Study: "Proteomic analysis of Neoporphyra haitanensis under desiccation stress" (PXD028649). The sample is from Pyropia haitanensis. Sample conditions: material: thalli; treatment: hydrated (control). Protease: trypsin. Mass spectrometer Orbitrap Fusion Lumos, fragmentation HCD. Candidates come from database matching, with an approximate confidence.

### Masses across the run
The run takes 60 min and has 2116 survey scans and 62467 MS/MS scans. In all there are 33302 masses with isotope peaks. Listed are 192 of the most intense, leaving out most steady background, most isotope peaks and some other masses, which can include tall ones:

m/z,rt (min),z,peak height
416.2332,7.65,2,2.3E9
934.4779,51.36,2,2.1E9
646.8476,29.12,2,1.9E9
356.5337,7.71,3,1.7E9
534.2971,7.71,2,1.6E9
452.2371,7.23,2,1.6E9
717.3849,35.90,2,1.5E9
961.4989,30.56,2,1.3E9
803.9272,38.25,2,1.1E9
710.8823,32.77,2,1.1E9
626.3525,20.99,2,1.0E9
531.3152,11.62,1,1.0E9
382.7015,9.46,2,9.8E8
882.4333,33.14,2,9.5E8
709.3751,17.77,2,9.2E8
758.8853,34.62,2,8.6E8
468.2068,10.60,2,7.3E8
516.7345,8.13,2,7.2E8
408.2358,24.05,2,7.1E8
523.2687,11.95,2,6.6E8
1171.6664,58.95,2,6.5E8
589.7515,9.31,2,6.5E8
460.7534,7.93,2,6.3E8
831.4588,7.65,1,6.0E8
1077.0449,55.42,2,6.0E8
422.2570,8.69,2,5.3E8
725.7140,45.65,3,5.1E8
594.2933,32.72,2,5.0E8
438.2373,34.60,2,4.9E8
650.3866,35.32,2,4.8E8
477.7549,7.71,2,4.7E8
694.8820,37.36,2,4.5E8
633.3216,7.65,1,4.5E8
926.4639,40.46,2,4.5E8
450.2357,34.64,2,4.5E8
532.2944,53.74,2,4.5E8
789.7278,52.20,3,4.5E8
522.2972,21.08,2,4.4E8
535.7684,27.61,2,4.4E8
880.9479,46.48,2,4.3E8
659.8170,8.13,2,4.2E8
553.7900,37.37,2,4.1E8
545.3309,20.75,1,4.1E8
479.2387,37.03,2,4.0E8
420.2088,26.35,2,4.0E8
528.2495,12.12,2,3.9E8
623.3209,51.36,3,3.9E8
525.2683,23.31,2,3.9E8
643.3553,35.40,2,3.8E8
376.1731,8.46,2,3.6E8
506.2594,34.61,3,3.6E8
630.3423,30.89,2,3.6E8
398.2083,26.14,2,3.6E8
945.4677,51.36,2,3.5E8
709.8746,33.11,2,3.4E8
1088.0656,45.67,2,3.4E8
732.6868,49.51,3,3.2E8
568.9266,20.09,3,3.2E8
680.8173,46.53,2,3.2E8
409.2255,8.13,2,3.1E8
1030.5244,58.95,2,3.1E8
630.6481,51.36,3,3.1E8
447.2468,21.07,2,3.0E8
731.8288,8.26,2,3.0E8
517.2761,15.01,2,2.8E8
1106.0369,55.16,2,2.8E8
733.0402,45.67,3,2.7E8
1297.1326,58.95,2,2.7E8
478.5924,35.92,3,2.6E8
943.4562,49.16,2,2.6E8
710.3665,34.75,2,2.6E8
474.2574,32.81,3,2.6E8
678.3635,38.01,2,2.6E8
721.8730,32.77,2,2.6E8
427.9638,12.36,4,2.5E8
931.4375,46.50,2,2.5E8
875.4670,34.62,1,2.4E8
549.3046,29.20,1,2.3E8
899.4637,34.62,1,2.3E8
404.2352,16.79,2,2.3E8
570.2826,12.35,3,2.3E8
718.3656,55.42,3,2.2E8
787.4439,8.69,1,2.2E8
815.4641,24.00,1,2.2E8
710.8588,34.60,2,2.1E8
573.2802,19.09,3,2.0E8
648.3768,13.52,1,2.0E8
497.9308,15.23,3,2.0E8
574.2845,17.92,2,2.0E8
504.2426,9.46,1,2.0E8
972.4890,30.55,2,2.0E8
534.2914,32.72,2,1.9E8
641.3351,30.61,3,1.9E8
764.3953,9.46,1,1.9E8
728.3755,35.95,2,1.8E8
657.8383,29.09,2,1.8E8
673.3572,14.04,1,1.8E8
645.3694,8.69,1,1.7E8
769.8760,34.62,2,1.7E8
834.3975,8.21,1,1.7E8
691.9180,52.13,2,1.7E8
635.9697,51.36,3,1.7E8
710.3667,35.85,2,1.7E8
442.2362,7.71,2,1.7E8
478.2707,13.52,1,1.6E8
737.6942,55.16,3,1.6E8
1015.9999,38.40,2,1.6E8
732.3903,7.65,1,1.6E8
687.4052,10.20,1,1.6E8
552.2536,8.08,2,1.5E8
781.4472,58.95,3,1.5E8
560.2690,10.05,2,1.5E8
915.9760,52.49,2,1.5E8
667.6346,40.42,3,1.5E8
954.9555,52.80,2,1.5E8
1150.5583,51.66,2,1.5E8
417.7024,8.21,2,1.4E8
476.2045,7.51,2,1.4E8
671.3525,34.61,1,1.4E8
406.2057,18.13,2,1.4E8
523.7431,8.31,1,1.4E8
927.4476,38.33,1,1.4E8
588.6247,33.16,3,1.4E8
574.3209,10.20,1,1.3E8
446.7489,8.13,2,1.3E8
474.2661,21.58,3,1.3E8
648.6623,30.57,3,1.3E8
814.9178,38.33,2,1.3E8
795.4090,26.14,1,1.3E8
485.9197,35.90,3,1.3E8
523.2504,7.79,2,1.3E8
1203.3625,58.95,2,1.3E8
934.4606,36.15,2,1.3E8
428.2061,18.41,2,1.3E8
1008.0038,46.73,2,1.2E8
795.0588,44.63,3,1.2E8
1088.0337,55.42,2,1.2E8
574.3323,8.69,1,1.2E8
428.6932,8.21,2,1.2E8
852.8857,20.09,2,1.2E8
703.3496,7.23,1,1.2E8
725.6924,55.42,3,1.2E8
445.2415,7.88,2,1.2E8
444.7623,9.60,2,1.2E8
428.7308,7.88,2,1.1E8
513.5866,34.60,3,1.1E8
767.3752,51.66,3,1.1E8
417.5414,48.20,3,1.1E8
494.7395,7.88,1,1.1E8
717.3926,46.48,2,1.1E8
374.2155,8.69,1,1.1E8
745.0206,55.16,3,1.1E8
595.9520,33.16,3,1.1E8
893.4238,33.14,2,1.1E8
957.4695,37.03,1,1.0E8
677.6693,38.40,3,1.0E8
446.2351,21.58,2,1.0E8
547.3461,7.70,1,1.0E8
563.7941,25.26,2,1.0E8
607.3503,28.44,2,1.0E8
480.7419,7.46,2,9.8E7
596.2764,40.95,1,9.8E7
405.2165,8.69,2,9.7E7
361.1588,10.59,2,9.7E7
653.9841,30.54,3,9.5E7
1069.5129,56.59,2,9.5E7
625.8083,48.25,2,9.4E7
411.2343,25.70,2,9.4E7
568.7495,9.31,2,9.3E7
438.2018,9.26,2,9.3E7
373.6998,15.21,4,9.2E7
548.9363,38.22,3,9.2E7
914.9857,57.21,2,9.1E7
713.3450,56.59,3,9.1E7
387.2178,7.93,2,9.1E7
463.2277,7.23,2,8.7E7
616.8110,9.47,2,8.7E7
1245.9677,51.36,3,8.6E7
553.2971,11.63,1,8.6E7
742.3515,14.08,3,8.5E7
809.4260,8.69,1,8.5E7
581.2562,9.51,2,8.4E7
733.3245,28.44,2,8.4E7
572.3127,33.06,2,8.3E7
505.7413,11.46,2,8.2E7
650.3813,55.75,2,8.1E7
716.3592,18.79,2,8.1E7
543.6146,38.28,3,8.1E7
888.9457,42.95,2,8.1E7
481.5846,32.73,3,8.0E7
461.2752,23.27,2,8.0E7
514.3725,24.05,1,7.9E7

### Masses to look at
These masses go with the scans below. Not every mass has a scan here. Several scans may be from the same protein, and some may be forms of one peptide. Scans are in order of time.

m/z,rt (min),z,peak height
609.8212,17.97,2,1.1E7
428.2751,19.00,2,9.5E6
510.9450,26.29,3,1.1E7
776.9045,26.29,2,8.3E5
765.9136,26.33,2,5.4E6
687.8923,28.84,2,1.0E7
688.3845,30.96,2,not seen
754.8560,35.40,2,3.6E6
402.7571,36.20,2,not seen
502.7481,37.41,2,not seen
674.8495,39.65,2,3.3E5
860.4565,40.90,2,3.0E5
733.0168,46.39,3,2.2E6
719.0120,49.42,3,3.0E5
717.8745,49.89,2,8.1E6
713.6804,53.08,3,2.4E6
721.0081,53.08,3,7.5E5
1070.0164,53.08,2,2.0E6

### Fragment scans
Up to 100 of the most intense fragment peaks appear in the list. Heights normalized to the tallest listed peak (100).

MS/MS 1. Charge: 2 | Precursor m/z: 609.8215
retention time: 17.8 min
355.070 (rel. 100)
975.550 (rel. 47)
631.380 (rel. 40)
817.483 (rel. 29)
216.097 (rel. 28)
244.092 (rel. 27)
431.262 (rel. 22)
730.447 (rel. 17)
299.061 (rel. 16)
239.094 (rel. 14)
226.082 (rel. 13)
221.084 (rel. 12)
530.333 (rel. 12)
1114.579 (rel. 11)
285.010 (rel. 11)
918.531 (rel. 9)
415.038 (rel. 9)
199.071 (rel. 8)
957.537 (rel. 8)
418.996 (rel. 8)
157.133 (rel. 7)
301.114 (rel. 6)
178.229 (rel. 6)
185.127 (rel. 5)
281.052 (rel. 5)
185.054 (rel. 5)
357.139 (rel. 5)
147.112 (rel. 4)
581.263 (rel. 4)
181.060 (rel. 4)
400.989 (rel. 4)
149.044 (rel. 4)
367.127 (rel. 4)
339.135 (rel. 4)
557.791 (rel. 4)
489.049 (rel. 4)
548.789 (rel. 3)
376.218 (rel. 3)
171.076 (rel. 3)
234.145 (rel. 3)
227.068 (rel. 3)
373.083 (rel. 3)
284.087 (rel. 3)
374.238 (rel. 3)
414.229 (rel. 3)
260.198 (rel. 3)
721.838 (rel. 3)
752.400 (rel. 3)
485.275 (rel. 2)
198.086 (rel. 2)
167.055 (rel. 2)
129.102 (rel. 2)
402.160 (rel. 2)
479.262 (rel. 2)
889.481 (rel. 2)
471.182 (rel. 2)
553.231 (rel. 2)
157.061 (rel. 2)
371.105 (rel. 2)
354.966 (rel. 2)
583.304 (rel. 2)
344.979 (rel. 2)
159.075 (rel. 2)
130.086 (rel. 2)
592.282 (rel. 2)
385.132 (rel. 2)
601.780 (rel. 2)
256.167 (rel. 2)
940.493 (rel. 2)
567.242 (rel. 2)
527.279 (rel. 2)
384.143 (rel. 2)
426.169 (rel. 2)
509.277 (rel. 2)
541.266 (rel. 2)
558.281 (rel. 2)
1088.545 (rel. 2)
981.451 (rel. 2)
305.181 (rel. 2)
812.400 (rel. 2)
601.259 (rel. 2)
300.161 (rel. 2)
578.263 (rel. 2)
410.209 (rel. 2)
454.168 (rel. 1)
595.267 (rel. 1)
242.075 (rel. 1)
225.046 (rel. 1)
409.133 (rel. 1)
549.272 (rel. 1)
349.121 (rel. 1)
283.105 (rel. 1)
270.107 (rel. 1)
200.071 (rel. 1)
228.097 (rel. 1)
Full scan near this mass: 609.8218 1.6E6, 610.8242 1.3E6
Proposed sequence: NEGTSVTVGNLK
Chance of being right: 0.99
Fragment ions: y1-H2O 129.10 | y1-NH3 130.09 | y1 147.11 | internal GT 159.08 | a2 216.10 | b2-H2O 226.08 | b2-NH3 227.07 | b2 244.09 | y2 260.20 | b3-H2O 283.11 | b3-NH3 284.09 | b3 301.11 | y3 374.24 | b4-NH3 385.13 | b4 402.16 | y4-NH3 414.23 | y4 431.26 | b5-H2O 471.18 | y5 530.33 | y6 631.38 | y7 730.45 | y8 817.48 | y9 918.53 | y10-H2O 957.54 | y10 975.55

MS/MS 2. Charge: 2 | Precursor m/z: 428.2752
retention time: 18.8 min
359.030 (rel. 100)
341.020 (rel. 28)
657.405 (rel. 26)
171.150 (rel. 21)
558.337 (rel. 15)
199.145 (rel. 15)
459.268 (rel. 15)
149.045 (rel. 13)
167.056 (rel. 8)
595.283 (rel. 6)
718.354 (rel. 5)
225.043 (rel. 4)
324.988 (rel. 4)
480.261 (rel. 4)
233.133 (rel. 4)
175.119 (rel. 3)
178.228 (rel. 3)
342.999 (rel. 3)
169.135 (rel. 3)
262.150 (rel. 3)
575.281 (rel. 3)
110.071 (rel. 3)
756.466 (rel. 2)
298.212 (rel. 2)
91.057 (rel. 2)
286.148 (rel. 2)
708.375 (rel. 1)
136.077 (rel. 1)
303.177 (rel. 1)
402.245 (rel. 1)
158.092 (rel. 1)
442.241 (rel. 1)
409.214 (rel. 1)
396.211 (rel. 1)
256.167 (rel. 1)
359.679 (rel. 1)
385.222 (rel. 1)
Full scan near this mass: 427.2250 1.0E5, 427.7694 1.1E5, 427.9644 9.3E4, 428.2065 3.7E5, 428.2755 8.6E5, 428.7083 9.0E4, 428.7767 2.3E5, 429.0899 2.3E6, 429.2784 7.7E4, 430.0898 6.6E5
Proposed sequence: VVVVGVGAR
Chance of being right: 0.99
Fragment ions: y1-NH3 158.09 | a2 171.15 | y1 175.12 | b2 199.15 | internal VVG 256.17 | y3-NH3 286.15 | b3 298.21 | y3 303.18 | y4-NH3 385.22 | y4 402.25 | y5-NH3 442.24 | y5 459.27 | y6 558.34 | y7 657.41 | y8 756.47

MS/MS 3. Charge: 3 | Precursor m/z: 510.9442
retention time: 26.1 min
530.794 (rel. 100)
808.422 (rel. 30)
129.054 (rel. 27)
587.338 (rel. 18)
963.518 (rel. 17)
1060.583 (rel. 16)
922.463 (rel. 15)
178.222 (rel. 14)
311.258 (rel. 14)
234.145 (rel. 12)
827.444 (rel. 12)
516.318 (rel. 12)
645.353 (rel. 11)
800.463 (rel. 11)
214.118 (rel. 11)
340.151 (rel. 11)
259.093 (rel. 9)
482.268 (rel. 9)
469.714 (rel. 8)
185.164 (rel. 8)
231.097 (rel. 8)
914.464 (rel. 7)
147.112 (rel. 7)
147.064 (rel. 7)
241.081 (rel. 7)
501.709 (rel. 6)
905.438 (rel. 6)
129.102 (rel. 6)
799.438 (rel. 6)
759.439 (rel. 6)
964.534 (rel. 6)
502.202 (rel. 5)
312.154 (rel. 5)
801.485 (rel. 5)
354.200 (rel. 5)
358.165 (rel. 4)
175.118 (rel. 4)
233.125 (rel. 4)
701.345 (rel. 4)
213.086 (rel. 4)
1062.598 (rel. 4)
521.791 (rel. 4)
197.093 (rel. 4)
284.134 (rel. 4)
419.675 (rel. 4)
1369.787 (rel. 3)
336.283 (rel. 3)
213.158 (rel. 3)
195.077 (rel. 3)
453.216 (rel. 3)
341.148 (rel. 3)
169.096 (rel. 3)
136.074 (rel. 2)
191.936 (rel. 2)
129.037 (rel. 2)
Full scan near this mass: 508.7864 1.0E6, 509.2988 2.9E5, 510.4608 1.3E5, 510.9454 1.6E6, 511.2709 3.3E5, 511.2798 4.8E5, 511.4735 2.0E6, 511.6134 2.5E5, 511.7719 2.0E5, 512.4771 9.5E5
Proposed sequence: EEVLPYERPALSK
Chance of being right: 0.99
Fragment ions: y1-H2O 129.10 | imm Y 136.07 | y1 147.11 | internal PA 169.10 | internal VL-CO 185.16 | internal VL 213.16 | a2 231.10 | y2 234.15 | b2-H2O 241.08 | b2 259.09 | b3-H2O 340.15 | b3 358.17 | y8++ 482.27 | y9-H2O++ 521.79 | y9++ 530.79 | y10++ 587.34 | y7 800.46 | y8 963.52 | y9 1060.58

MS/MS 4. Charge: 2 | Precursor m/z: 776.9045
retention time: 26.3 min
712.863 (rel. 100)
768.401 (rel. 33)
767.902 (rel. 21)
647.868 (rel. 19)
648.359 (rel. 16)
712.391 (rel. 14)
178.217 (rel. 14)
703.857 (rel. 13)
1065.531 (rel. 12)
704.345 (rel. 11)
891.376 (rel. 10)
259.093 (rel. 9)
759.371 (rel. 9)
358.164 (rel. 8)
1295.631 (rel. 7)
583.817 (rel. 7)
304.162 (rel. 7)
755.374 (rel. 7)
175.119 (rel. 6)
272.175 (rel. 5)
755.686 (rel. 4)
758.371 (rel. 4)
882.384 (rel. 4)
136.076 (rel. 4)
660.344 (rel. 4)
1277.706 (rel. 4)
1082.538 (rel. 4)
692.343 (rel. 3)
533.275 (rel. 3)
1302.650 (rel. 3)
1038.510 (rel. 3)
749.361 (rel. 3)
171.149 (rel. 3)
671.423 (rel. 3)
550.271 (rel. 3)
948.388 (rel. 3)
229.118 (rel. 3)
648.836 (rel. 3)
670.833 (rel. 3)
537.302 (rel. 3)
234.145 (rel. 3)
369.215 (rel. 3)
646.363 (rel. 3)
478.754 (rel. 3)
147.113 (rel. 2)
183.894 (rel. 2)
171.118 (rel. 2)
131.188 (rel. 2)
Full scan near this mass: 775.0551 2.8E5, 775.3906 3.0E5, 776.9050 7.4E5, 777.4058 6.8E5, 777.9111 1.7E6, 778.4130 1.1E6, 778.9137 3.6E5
Relative to scan 3, this peptide measures about 21.98 Da heavier. The peaks in common include that scan's b2, b3, y1 and y2.
Proposed sequence: EEVLPYERPALSK + a sodium ion in place of a proton (+21.982 Da) (site open)
Chance of being right: 0.90
Fragment ions: imm Y 136.08 | y1 147.11 | y2 234.15 | b2 259.09 | b3 358.16 | internal PALS 369.22 | y9-NH3++ 533.28 | y11++ 647.87 | b11++ 660.34 | y6 671.42 | b12++ 703.86 | y12++ 712.39 | precursor-H2O++ 767.90 | precursor-NH3++ 768.40 | b7 882.38 | b8 1038.51 | y9-NH3 1065.53 | y11-NH3 1277.71 | b11-NH3 1302.65

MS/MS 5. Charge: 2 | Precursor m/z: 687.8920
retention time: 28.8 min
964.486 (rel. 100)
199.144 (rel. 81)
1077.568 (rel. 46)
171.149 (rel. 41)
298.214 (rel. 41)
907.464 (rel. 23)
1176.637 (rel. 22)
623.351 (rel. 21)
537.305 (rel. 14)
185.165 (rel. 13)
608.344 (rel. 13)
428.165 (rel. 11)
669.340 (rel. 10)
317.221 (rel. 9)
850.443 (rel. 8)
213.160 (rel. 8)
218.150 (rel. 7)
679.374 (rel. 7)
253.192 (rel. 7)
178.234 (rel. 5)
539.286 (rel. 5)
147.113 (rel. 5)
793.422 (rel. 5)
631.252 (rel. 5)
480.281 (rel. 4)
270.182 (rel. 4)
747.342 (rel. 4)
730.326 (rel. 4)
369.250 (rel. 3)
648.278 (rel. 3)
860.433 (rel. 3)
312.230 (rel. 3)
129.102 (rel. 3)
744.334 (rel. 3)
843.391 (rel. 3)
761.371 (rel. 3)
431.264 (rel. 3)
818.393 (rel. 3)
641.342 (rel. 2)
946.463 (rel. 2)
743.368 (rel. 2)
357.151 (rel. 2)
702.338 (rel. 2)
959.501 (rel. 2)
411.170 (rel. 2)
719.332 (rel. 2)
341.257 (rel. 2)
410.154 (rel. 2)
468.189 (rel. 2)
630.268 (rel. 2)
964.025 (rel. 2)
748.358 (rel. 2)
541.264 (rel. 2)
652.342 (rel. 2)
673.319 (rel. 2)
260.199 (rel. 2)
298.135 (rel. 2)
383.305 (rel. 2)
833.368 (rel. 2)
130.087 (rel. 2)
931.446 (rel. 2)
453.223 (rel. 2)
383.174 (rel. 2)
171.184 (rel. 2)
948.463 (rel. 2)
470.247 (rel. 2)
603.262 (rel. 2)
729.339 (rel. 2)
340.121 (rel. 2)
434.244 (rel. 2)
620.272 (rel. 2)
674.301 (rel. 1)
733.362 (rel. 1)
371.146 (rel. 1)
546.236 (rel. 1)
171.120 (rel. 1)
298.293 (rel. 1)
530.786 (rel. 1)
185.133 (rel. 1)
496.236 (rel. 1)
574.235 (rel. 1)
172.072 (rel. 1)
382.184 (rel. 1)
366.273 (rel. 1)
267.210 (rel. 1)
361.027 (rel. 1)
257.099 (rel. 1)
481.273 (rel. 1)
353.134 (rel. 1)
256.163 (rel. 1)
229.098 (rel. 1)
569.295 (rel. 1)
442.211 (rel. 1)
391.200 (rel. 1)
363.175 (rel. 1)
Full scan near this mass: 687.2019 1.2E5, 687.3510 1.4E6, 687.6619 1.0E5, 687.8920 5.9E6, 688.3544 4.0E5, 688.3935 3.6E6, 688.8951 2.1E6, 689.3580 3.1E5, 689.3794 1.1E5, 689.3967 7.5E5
Proposed sequence: VVVLGGGNAAGYVAK
Chance of being right: 0.99
Fragment ions: y1-H2O 129.10 | y1-NH3 130.09 | y1 147.11 | a2 171.15 | internal GN 172.07 | internal VL-CO 185.17 | b2 199.14 | internal VL 213.16 | y2 218.15 | internal VLG 270.18 | b3 298.21 | internal VVL 312.23 | y3 317.22 | internal VVLG 369.25 | internal AGYV 391.20 | y4 480.28 | y5 537.31 | y12++ 539.29 | y6 608.34 | y7 679.37 | y8 793.42 | y9 850.44 | y10 907.46 | y11 964.49 | y12 1077.57 | y13 1176.64

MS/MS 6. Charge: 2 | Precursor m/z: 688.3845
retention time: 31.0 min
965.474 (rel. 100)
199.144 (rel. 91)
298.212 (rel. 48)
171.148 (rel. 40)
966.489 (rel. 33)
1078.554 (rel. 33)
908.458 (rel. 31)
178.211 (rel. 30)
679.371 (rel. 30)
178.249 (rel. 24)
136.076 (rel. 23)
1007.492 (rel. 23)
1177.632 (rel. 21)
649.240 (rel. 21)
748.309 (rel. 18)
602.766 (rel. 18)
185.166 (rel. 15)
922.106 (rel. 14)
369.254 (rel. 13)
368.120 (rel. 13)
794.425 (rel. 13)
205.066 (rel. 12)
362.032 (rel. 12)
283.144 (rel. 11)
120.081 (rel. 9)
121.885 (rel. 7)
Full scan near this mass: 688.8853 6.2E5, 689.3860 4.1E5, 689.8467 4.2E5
Relative to scan 5, this peptide measures about 0.98 Da heavier. Recurring here: scan 5's b2, b3 and y7. Shifted by that mass: scan 5's y10 to 908.46, y11 to 965.47, y12 to 1078.55, y13 to 1177.63.
Proposed sequence: VVVLGGGN[+0.9840]AAGYVAK
Chance of being right: 0.85
Fragment ions: imm Y 136.08 | a2 171.15 | b2 199.14 | b3 298.21 | y7 679.37 | y10 908.46 | y11 965.47 | y12 1078.55 | y13 1177.63

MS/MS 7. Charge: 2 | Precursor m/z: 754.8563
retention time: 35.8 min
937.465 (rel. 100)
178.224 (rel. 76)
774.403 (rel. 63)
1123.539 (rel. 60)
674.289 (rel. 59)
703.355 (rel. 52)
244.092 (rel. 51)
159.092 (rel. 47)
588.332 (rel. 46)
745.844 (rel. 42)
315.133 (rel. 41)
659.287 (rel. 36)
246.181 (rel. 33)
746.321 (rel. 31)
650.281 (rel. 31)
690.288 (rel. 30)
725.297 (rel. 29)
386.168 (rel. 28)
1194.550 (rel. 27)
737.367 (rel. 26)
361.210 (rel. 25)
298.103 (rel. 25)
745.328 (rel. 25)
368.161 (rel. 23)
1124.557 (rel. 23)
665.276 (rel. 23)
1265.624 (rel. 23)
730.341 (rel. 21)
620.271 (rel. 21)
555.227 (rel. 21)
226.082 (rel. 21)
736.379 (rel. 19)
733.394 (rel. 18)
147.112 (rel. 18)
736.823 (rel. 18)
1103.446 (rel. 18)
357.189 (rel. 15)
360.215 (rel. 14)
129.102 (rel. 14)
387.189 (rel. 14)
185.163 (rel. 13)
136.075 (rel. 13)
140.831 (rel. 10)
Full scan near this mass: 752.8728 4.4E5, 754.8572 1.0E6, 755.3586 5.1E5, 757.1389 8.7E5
Proposed sequence: QDAAWYADAGVDVK
Chance of being right: 0.99
Fragment ions: y1-H2O 129.10 | imm Y 136.08 | y1 147.11 | imm W 159.09 | b2-H2O 226.08 | b2 244.09 | y2 246.18 | b3-NH3 298.10 | b3 315.13 | y3 361.21 | b4-H2O 368.16 | b4 386.17 | b5-NH3 555.23 | y6 588.33 | y7 703.36 | precursor-H2O++ 745.84 | y8 774.40 | y9 937.47 | y10 1123.54 | y12 1265.62

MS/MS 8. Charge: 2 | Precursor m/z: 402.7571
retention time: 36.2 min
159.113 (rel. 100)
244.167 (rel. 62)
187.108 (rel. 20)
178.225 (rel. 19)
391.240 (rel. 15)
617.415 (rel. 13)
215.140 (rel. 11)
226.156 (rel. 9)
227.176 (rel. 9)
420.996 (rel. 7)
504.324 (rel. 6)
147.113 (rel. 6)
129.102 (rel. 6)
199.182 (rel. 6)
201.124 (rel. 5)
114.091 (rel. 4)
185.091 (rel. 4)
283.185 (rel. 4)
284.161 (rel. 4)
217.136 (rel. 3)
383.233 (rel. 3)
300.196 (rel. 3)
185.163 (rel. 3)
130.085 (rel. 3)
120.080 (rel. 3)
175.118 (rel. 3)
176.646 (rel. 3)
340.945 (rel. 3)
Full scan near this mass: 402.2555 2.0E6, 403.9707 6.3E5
Proposed sequence: SVILFPK via the M+1 peak
Chance of being right: 0.99
Fragment ions: imm F 120.08 | y1-H2O 129.10 | y1-NH3 130.09 | y1 147.11 | a2 159.11 | b2 187.11 | internal IL-CO 199.18 | y2-H2O 226.16 | internal IL 227.18 | y2 244.17 | b3 300.20 | y3 391.24 | y4 504.32 | y5 617.42

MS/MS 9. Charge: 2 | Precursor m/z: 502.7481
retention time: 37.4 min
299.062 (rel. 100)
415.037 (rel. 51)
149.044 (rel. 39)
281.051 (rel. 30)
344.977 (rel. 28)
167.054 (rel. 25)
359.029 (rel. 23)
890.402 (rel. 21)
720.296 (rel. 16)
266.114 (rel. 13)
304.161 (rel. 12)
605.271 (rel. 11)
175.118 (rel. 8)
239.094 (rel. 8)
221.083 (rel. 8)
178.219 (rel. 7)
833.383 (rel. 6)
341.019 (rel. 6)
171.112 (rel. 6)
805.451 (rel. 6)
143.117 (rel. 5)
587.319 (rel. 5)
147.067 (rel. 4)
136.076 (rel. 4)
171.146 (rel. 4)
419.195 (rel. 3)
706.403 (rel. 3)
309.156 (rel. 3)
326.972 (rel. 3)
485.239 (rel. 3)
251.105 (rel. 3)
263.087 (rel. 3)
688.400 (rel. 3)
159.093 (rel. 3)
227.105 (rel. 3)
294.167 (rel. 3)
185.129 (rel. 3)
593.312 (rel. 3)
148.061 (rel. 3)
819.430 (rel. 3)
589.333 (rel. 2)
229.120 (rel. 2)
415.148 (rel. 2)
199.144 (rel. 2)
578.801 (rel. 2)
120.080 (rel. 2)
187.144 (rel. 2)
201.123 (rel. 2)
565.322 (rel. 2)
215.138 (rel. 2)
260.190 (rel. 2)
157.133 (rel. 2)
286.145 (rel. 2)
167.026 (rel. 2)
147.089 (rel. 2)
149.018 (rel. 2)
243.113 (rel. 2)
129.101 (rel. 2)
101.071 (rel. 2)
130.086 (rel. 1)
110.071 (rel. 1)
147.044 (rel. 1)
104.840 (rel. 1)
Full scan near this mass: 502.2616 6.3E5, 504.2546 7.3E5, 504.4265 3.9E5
Proposed sequence: LGLDWDER via the M+1 peak
Chance of being right: 0.99
Fragment ions: a2 143.12 | imm W 159.09 | b2 171.11 | y1 175.12 | y2 304.16 | y3 419.20 | y4 605.27 | y5 720.30 | y6 833.38 | y7 890.40

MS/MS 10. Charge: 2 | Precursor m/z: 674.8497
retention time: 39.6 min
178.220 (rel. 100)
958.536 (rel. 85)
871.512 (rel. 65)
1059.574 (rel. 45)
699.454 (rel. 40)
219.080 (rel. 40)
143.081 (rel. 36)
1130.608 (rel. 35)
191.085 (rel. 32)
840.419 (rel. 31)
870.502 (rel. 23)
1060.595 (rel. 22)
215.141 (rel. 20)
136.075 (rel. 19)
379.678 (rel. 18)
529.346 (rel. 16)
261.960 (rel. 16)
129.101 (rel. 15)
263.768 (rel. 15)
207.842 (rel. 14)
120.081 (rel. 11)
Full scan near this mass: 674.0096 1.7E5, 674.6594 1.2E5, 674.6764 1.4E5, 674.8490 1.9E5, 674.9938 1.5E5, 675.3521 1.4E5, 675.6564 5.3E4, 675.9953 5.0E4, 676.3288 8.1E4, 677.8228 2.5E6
Proposed sequence: SMATSGDGLLQLR
Chance of being right: 0.99
Fragment ions: a2 191.09 | b2 219.08 | y4 529.35 | y6 699.45 | y8 871.51 | y9 958.54 | y10 1059.57 | y11 1130.61

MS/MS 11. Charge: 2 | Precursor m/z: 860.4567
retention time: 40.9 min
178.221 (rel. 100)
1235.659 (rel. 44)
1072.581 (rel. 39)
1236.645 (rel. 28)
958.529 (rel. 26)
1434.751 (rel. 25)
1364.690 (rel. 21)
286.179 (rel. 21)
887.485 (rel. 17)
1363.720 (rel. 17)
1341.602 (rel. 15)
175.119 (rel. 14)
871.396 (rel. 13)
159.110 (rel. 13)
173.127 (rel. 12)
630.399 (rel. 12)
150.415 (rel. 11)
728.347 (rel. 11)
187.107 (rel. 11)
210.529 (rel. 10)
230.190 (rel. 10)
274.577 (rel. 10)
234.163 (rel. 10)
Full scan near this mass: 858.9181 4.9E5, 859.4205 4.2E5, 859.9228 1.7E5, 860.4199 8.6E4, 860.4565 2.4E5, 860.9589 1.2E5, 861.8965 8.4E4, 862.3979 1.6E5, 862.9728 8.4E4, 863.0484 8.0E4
Proposed sequence: SVVAQYNAEQLLTQR
Chance of being right: 0.99
Fragment ions: a2 159.11 | y1 175.12 | b2 187.11 | b3 286.18 | y5 630.40 | y7 887.49 | y8 958.53 | y9 1072.58 | y10 1235.66 | y11 1363.72 | y12 1434.75

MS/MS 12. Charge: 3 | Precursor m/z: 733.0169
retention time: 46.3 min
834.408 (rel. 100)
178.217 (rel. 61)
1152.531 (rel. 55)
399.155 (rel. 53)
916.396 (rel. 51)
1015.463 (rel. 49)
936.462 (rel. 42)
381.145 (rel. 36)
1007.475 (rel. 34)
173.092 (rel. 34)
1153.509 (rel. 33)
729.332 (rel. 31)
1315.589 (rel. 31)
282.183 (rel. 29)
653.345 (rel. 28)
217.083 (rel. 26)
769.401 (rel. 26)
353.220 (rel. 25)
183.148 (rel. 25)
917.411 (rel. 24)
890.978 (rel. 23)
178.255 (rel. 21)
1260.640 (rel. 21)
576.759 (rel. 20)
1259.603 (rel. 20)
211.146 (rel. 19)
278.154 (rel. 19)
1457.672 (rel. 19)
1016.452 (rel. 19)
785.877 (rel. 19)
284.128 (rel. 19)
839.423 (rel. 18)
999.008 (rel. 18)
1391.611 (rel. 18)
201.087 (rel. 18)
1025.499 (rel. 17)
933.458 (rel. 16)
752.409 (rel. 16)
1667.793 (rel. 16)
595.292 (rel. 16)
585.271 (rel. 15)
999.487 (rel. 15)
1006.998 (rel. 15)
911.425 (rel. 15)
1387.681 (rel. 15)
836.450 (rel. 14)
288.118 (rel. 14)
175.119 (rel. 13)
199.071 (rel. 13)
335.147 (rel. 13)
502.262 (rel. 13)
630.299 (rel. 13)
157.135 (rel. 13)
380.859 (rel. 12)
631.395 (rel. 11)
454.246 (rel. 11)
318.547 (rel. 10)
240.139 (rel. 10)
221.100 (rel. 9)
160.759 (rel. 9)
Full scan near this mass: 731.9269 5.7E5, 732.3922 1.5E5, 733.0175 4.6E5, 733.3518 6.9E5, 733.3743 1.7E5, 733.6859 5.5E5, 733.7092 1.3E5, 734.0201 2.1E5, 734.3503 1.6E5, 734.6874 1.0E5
Proposed sequence: EATDLPLAAYHVSGEYAMMK
Chance of being right: 0.90
Fragment ions: a2 173.09 | b2 201.09 | y2 278.15 | internal PLA 282.18 | b3-H2O 284.13 | internal ATD 288.12 | internal PLAA 353.22 | b4-H2O 399.16 | y10++ 576.76 | internal PLAAYH 653.35 | y13++ 729.33 | y14++ 785.88 | y15++ 834.41 | y8 916.40 | y9 1015.46 | y19-H2O++ 1025.50 | y10 1152.53 | y11 1315.59 | y13 1457.67 | y15 1667.79

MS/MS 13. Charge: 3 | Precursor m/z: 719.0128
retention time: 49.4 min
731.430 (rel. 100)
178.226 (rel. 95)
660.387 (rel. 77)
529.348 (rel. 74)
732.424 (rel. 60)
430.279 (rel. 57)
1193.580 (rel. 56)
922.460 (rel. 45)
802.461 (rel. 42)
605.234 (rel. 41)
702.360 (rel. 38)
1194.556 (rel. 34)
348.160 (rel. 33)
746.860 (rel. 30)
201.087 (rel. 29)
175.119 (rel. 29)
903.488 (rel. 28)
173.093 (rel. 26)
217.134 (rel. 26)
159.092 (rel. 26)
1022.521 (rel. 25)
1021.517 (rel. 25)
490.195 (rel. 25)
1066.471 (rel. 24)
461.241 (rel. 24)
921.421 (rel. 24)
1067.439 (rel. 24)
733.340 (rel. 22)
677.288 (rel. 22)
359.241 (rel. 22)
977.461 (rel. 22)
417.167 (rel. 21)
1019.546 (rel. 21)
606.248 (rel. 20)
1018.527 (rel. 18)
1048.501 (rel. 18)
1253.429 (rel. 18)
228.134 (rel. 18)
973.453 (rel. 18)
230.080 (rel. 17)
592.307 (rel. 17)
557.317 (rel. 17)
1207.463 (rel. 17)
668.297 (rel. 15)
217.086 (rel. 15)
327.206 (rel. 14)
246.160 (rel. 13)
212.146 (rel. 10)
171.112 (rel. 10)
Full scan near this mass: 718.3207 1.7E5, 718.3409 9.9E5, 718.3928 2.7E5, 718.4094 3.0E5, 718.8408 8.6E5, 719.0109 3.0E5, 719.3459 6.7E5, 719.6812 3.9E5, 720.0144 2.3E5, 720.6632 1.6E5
Proposed sequence: AVGVFM[+15.9949]EGGSDADTAAMVALAR
Chance of being right: 0.99
Fragment ions: b2 171.11 | y1 175.12 | b3 228.13 | y2 246.16 | b4 327.21 | y3 359.24 | y4 430.28 | y5 529.35 | y6 660.39 | y7 731.43 | y8 802.46 | y10 1018.53 | b11 1066.47

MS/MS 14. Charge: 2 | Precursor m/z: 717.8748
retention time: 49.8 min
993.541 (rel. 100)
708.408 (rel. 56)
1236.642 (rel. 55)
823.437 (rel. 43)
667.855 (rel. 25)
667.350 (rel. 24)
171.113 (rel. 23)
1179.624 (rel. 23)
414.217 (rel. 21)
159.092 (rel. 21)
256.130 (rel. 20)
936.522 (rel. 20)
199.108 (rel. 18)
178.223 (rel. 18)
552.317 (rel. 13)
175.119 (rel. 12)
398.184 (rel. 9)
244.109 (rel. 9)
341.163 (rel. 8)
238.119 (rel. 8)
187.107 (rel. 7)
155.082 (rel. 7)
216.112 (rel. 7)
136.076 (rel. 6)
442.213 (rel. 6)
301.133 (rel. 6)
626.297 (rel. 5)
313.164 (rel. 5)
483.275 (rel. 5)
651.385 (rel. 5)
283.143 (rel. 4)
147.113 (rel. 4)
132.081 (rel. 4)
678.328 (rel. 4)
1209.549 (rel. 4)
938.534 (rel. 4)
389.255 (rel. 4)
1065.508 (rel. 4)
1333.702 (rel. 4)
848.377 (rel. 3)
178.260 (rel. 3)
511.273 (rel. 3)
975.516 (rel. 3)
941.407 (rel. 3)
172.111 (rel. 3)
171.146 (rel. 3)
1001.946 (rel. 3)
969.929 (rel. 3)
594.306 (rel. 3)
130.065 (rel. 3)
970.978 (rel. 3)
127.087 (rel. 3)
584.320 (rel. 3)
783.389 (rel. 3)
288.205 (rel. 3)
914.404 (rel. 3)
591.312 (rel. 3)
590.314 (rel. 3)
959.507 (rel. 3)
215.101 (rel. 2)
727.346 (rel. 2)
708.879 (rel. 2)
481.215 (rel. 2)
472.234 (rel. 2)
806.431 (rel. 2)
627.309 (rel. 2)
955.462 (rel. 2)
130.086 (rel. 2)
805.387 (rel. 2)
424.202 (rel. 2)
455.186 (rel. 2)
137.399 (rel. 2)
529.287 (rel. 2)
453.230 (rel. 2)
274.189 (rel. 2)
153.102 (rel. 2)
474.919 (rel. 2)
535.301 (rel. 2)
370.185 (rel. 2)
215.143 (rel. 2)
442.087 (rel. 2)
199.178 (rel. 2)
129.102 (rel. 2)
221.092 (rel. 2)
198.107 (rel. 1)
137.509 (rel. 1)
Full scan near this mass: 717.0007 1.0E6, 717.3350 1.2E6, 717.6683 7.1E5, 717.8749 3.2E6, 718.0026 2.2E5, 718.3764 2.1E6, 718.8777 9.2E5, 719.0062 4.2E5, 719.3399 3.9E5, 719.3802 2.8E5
Proposed sequence: TPGWGLDGVYTLR
Chance of being right: 0.99
Fragment ions: internal PG-CO 127.09 | imm Y 136.08 | internal PG 155.08 | imm W 159.09 | a2 171.11 | y1 175.12 | b2 199.11 | internal TL 215.14 | internal GW-CO 216.11 | b3-H2O 238.12 | internal GW 244.11 | b3 256.13 | y2 288.21 | internal GWG 301.13 | internal PGW 341.16 | y3 389.26 | internal PGWG 398.18 | a4 414.22 | b4-H2O 424.20 | b4 442.21 | y4 552.32 | y10++ 590.31 | b6-H2O 594.31 | internal PGWGLD 626.30 | y5 651.39 | y12++ 667.35 | y12++ iso1 667.86 | y6 708.41 | precursor-H2O++ 708.88 | b7 727.35 | y7 823.44 | y8 936.52 | y9 993.54 | y10 1179.62 | y11 1236.64 | y12 1333.70

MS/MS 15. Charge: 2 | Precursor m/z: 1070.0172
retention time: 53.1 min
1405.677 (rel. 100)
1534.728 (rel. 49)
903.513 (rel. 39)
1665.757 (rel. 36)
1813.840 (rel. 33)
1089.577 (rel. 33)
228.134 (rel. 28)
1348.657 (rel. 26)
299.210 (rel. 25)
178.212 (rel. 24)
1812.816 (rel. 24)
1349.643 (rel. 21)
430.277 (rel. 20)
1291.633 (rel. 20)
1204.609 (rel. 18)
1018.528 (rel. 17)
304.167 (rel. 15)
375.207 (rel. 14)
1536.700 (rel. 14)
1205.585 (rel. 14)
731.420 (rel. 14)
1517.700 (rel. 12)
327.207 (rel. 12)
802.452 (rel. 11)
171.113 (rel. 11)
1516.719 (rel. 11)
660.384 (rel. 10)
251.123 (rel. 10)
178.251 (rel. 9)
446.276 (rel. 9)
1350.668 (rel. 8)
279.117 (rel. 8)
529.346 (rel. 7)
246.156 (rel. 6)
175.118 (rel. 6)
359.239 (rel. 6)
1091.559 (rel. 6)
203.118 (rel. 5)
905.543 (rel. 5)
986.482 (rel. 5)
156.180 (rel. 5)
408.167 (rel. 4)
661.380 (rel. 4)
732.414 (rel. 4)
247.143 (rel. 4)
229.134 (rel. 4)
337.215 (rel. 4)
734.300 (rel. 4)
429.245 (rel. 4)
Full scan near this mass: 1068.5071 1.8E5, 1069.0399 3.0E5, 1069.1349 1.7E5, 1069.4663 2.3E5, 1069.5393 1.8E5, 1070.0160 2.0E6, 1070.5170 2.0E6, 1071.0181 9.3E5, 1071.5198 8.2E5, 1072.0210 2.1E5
Relative to scan 13, the neutral mass is about 16.00 Da lighter. Shared peaks include that scan's y2, y3, y4, y5, y6, y7, y8 and y10.
Proposed sequence: AVGVFMEGGSDADTAAMVALAR
Chance of being right: 0.99
Fragment ions: b2 171.11 | y1 175.12 | b3 228.13 | y2-NH3 229.13 | y2 246.16 | internal VF 247.14 | internal FM-CO 251.12 | internal FM 279.12 | a4 299.21 | internal GVF 304.17 | b4 327.21 | y3 359.24 | y4 430.28 | y5 529.35 | y6 660.38 | y7 731.42 | y8 802.45 | y9 903.51 | y10 1018.53 | y11 1089.58 | y12 1204.61 | y13 1291.63 | y14 1348.66 | y15 1405.68 | y16-H2O 1516.72 | y16-NH3 1517.70 | y16 1534.73 | y17 1665.76 | y18 1812.82

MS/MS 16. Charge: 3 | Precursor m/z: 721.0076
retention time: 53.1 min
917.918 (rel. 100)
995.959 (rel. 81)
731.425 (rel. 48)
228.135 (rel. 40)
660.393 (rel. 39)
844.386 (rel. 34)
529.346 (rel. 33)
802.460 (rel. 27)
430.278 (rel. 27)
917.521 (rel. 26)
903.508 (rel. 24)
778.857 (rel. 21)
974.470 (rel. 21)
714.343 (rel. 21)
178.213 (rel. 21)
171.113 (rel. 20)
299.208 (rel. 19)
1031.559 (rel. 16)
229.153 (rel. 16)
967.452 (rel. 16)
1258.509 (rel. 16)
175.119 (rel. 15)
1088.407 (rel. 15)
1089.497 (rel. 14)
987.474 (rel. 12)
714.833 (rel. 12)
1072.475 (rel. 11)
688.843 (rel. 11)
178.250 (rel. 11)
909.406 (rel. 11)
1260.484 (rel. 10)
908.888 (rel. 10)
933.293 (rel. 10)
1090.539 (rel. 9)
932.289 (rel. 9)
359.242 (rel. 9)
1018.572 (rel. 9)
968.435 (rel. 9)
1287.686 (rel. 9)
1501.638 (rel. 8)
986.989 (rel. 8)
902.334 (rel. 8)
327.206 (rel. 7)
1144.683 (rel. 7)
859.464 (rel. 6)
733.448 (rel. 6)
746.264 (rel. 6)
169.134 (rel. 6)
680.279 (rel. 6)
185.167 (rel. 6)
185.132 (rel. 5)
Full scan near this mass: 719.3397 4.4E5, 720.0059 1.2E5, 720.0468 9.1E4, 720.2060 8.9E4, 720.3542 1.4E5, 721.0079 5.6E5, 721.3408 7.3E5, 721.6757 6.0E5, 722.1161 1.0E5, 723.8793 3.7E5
Against scan 15, the neutral mass is about 21.98 Da heavier. Recurring here: scan 15's y1, y3, y4, y5, y6, y7, y8 and y9.
Proposed sequence: AVGVFMEGGSDADTAAMVALAR with a sodium ion in place of a proton (+21.982 Da) (unlocalised)
Chance of being right: 0.90
Fragment ions: b2 171.11 | y1 175.12 | b3 228.14 | a4 299.21 | b4 327.21 | y3 359.24 | y4 430.28 | y5 529.35 | y6 660.39 | y15++ 714.34 | y7 731.43 | y16++ 778.86 | y8 802.46 | y17++ 844.39 | y9 903.51 | y18-H2O++ 908.89 | y18-NH3++ 909.41 | y18++ 917.92 | y19++ 967.45 | y20++ 995.96 | b13 1258.51 | b16 1501.64

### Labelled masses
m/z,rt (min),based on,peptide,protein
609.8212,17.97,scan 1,NEGTSVTVGNLK,Uncharacterized protein (A0ACC3BPG3)
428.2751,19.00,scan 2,VVVVGVGAR,Uncharacterized protein (A0ACC3BPG3)
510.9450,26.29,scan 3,EEVLPYERPALSK,Uncharacterized protein (A0ACC3BPG3)
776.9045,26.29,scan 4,"EEVLPYERPALSK, carrying a sodium ion in place of a proton (+21.982 Da) at an undetermined site",Uncharacterized protein (A0ACC3BPG3)
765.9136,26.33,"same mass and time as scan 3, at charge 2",EEVLPYERPALSK,Uncharacterized protein (A0ACC3BPG3)
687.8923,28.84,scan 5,VVVLGGGNAAGYVAK,Uncharacterized protein (A0ACC3BPG3)
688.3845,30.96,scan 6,VVVLGGGN[+0.9840]AAGYVAK,Uncharacterized protein (A0ACC3BPG3)
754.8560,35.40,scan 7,QDAAWYADAGVDVK,Uncharacterized protein (A0ACC3BPG3)
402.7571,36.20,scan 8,SVILFPK via the M+1 peak,Uncharacterized protein (A0ACC3BIW6)
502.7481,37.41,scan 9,LGLDWDER via the M+1 peak,Uncharacterized protein (A0ACC3CG78)
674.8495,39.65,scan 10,SMATSGDGLLQLR,Uncharacterized protein (A0ACC3CG78)
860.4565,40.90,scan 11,SVVAQYNAEQLLTQR,Uncharacterized protein (A0ACC3CG78)
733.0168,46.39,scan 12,EATDLPLAAYHVSGEYAMMK,Uncharacterized protein (A0ACC3BIW6)
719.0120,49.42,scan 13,AVGVFM[+15.9949]EGGSDADTAAMVALAR,Uncharacterized protein (A0ACC3BPG3)
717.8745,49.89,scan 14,TPGWGLDGVYTLR,Uncharacterized protein (A0ACC3BPG3)
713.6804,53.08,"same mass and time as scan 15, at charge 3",AVGVFMEGGSDADTAAMVALAR,Uncharacterized protein (A0ACC3BPG3)
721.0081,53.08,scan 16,"AVGVFMEGGSDADTAAMVALAR and a sodium ion in place of a proton (+21.982 Da), position not fixed by the fragments",Uncharacterized protein (A0ACC3BPG3)
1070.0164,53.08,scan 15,AVGVFMEGGSDADTAAMVALAR,Uncharacterized protein (A0ACC3BPG3)

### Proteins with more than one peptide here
- Scans 1, 2, 3, 4, 5, 6, 7, 13, 14, 15 and 16: 7 peptides of Uncharacterized protein (I4F81_001982, A0ACC3BPG3, Pyropia yezoensis). These scans cover residues 60-74, 91-103, 128-141, 184-196, 308-316, 412-423 and 436-457 of its 481 residues.
- Scans 8 and 12: 2 peptides of Uncharacterized protein (I4F81_000068, A0ACC3BIW6, Pyropia yezoensis). These scans cover residues 152-158 and 354-373 of its 416 residues.
- Scans 9, 10 and 11: 3 peptides of Uncharacterized protein (I4F81_011575, A0ACC3CG78, Pyropia yezoensis). These scans cover residues 121-128, 140-154 and 238-250 of its 283 residues.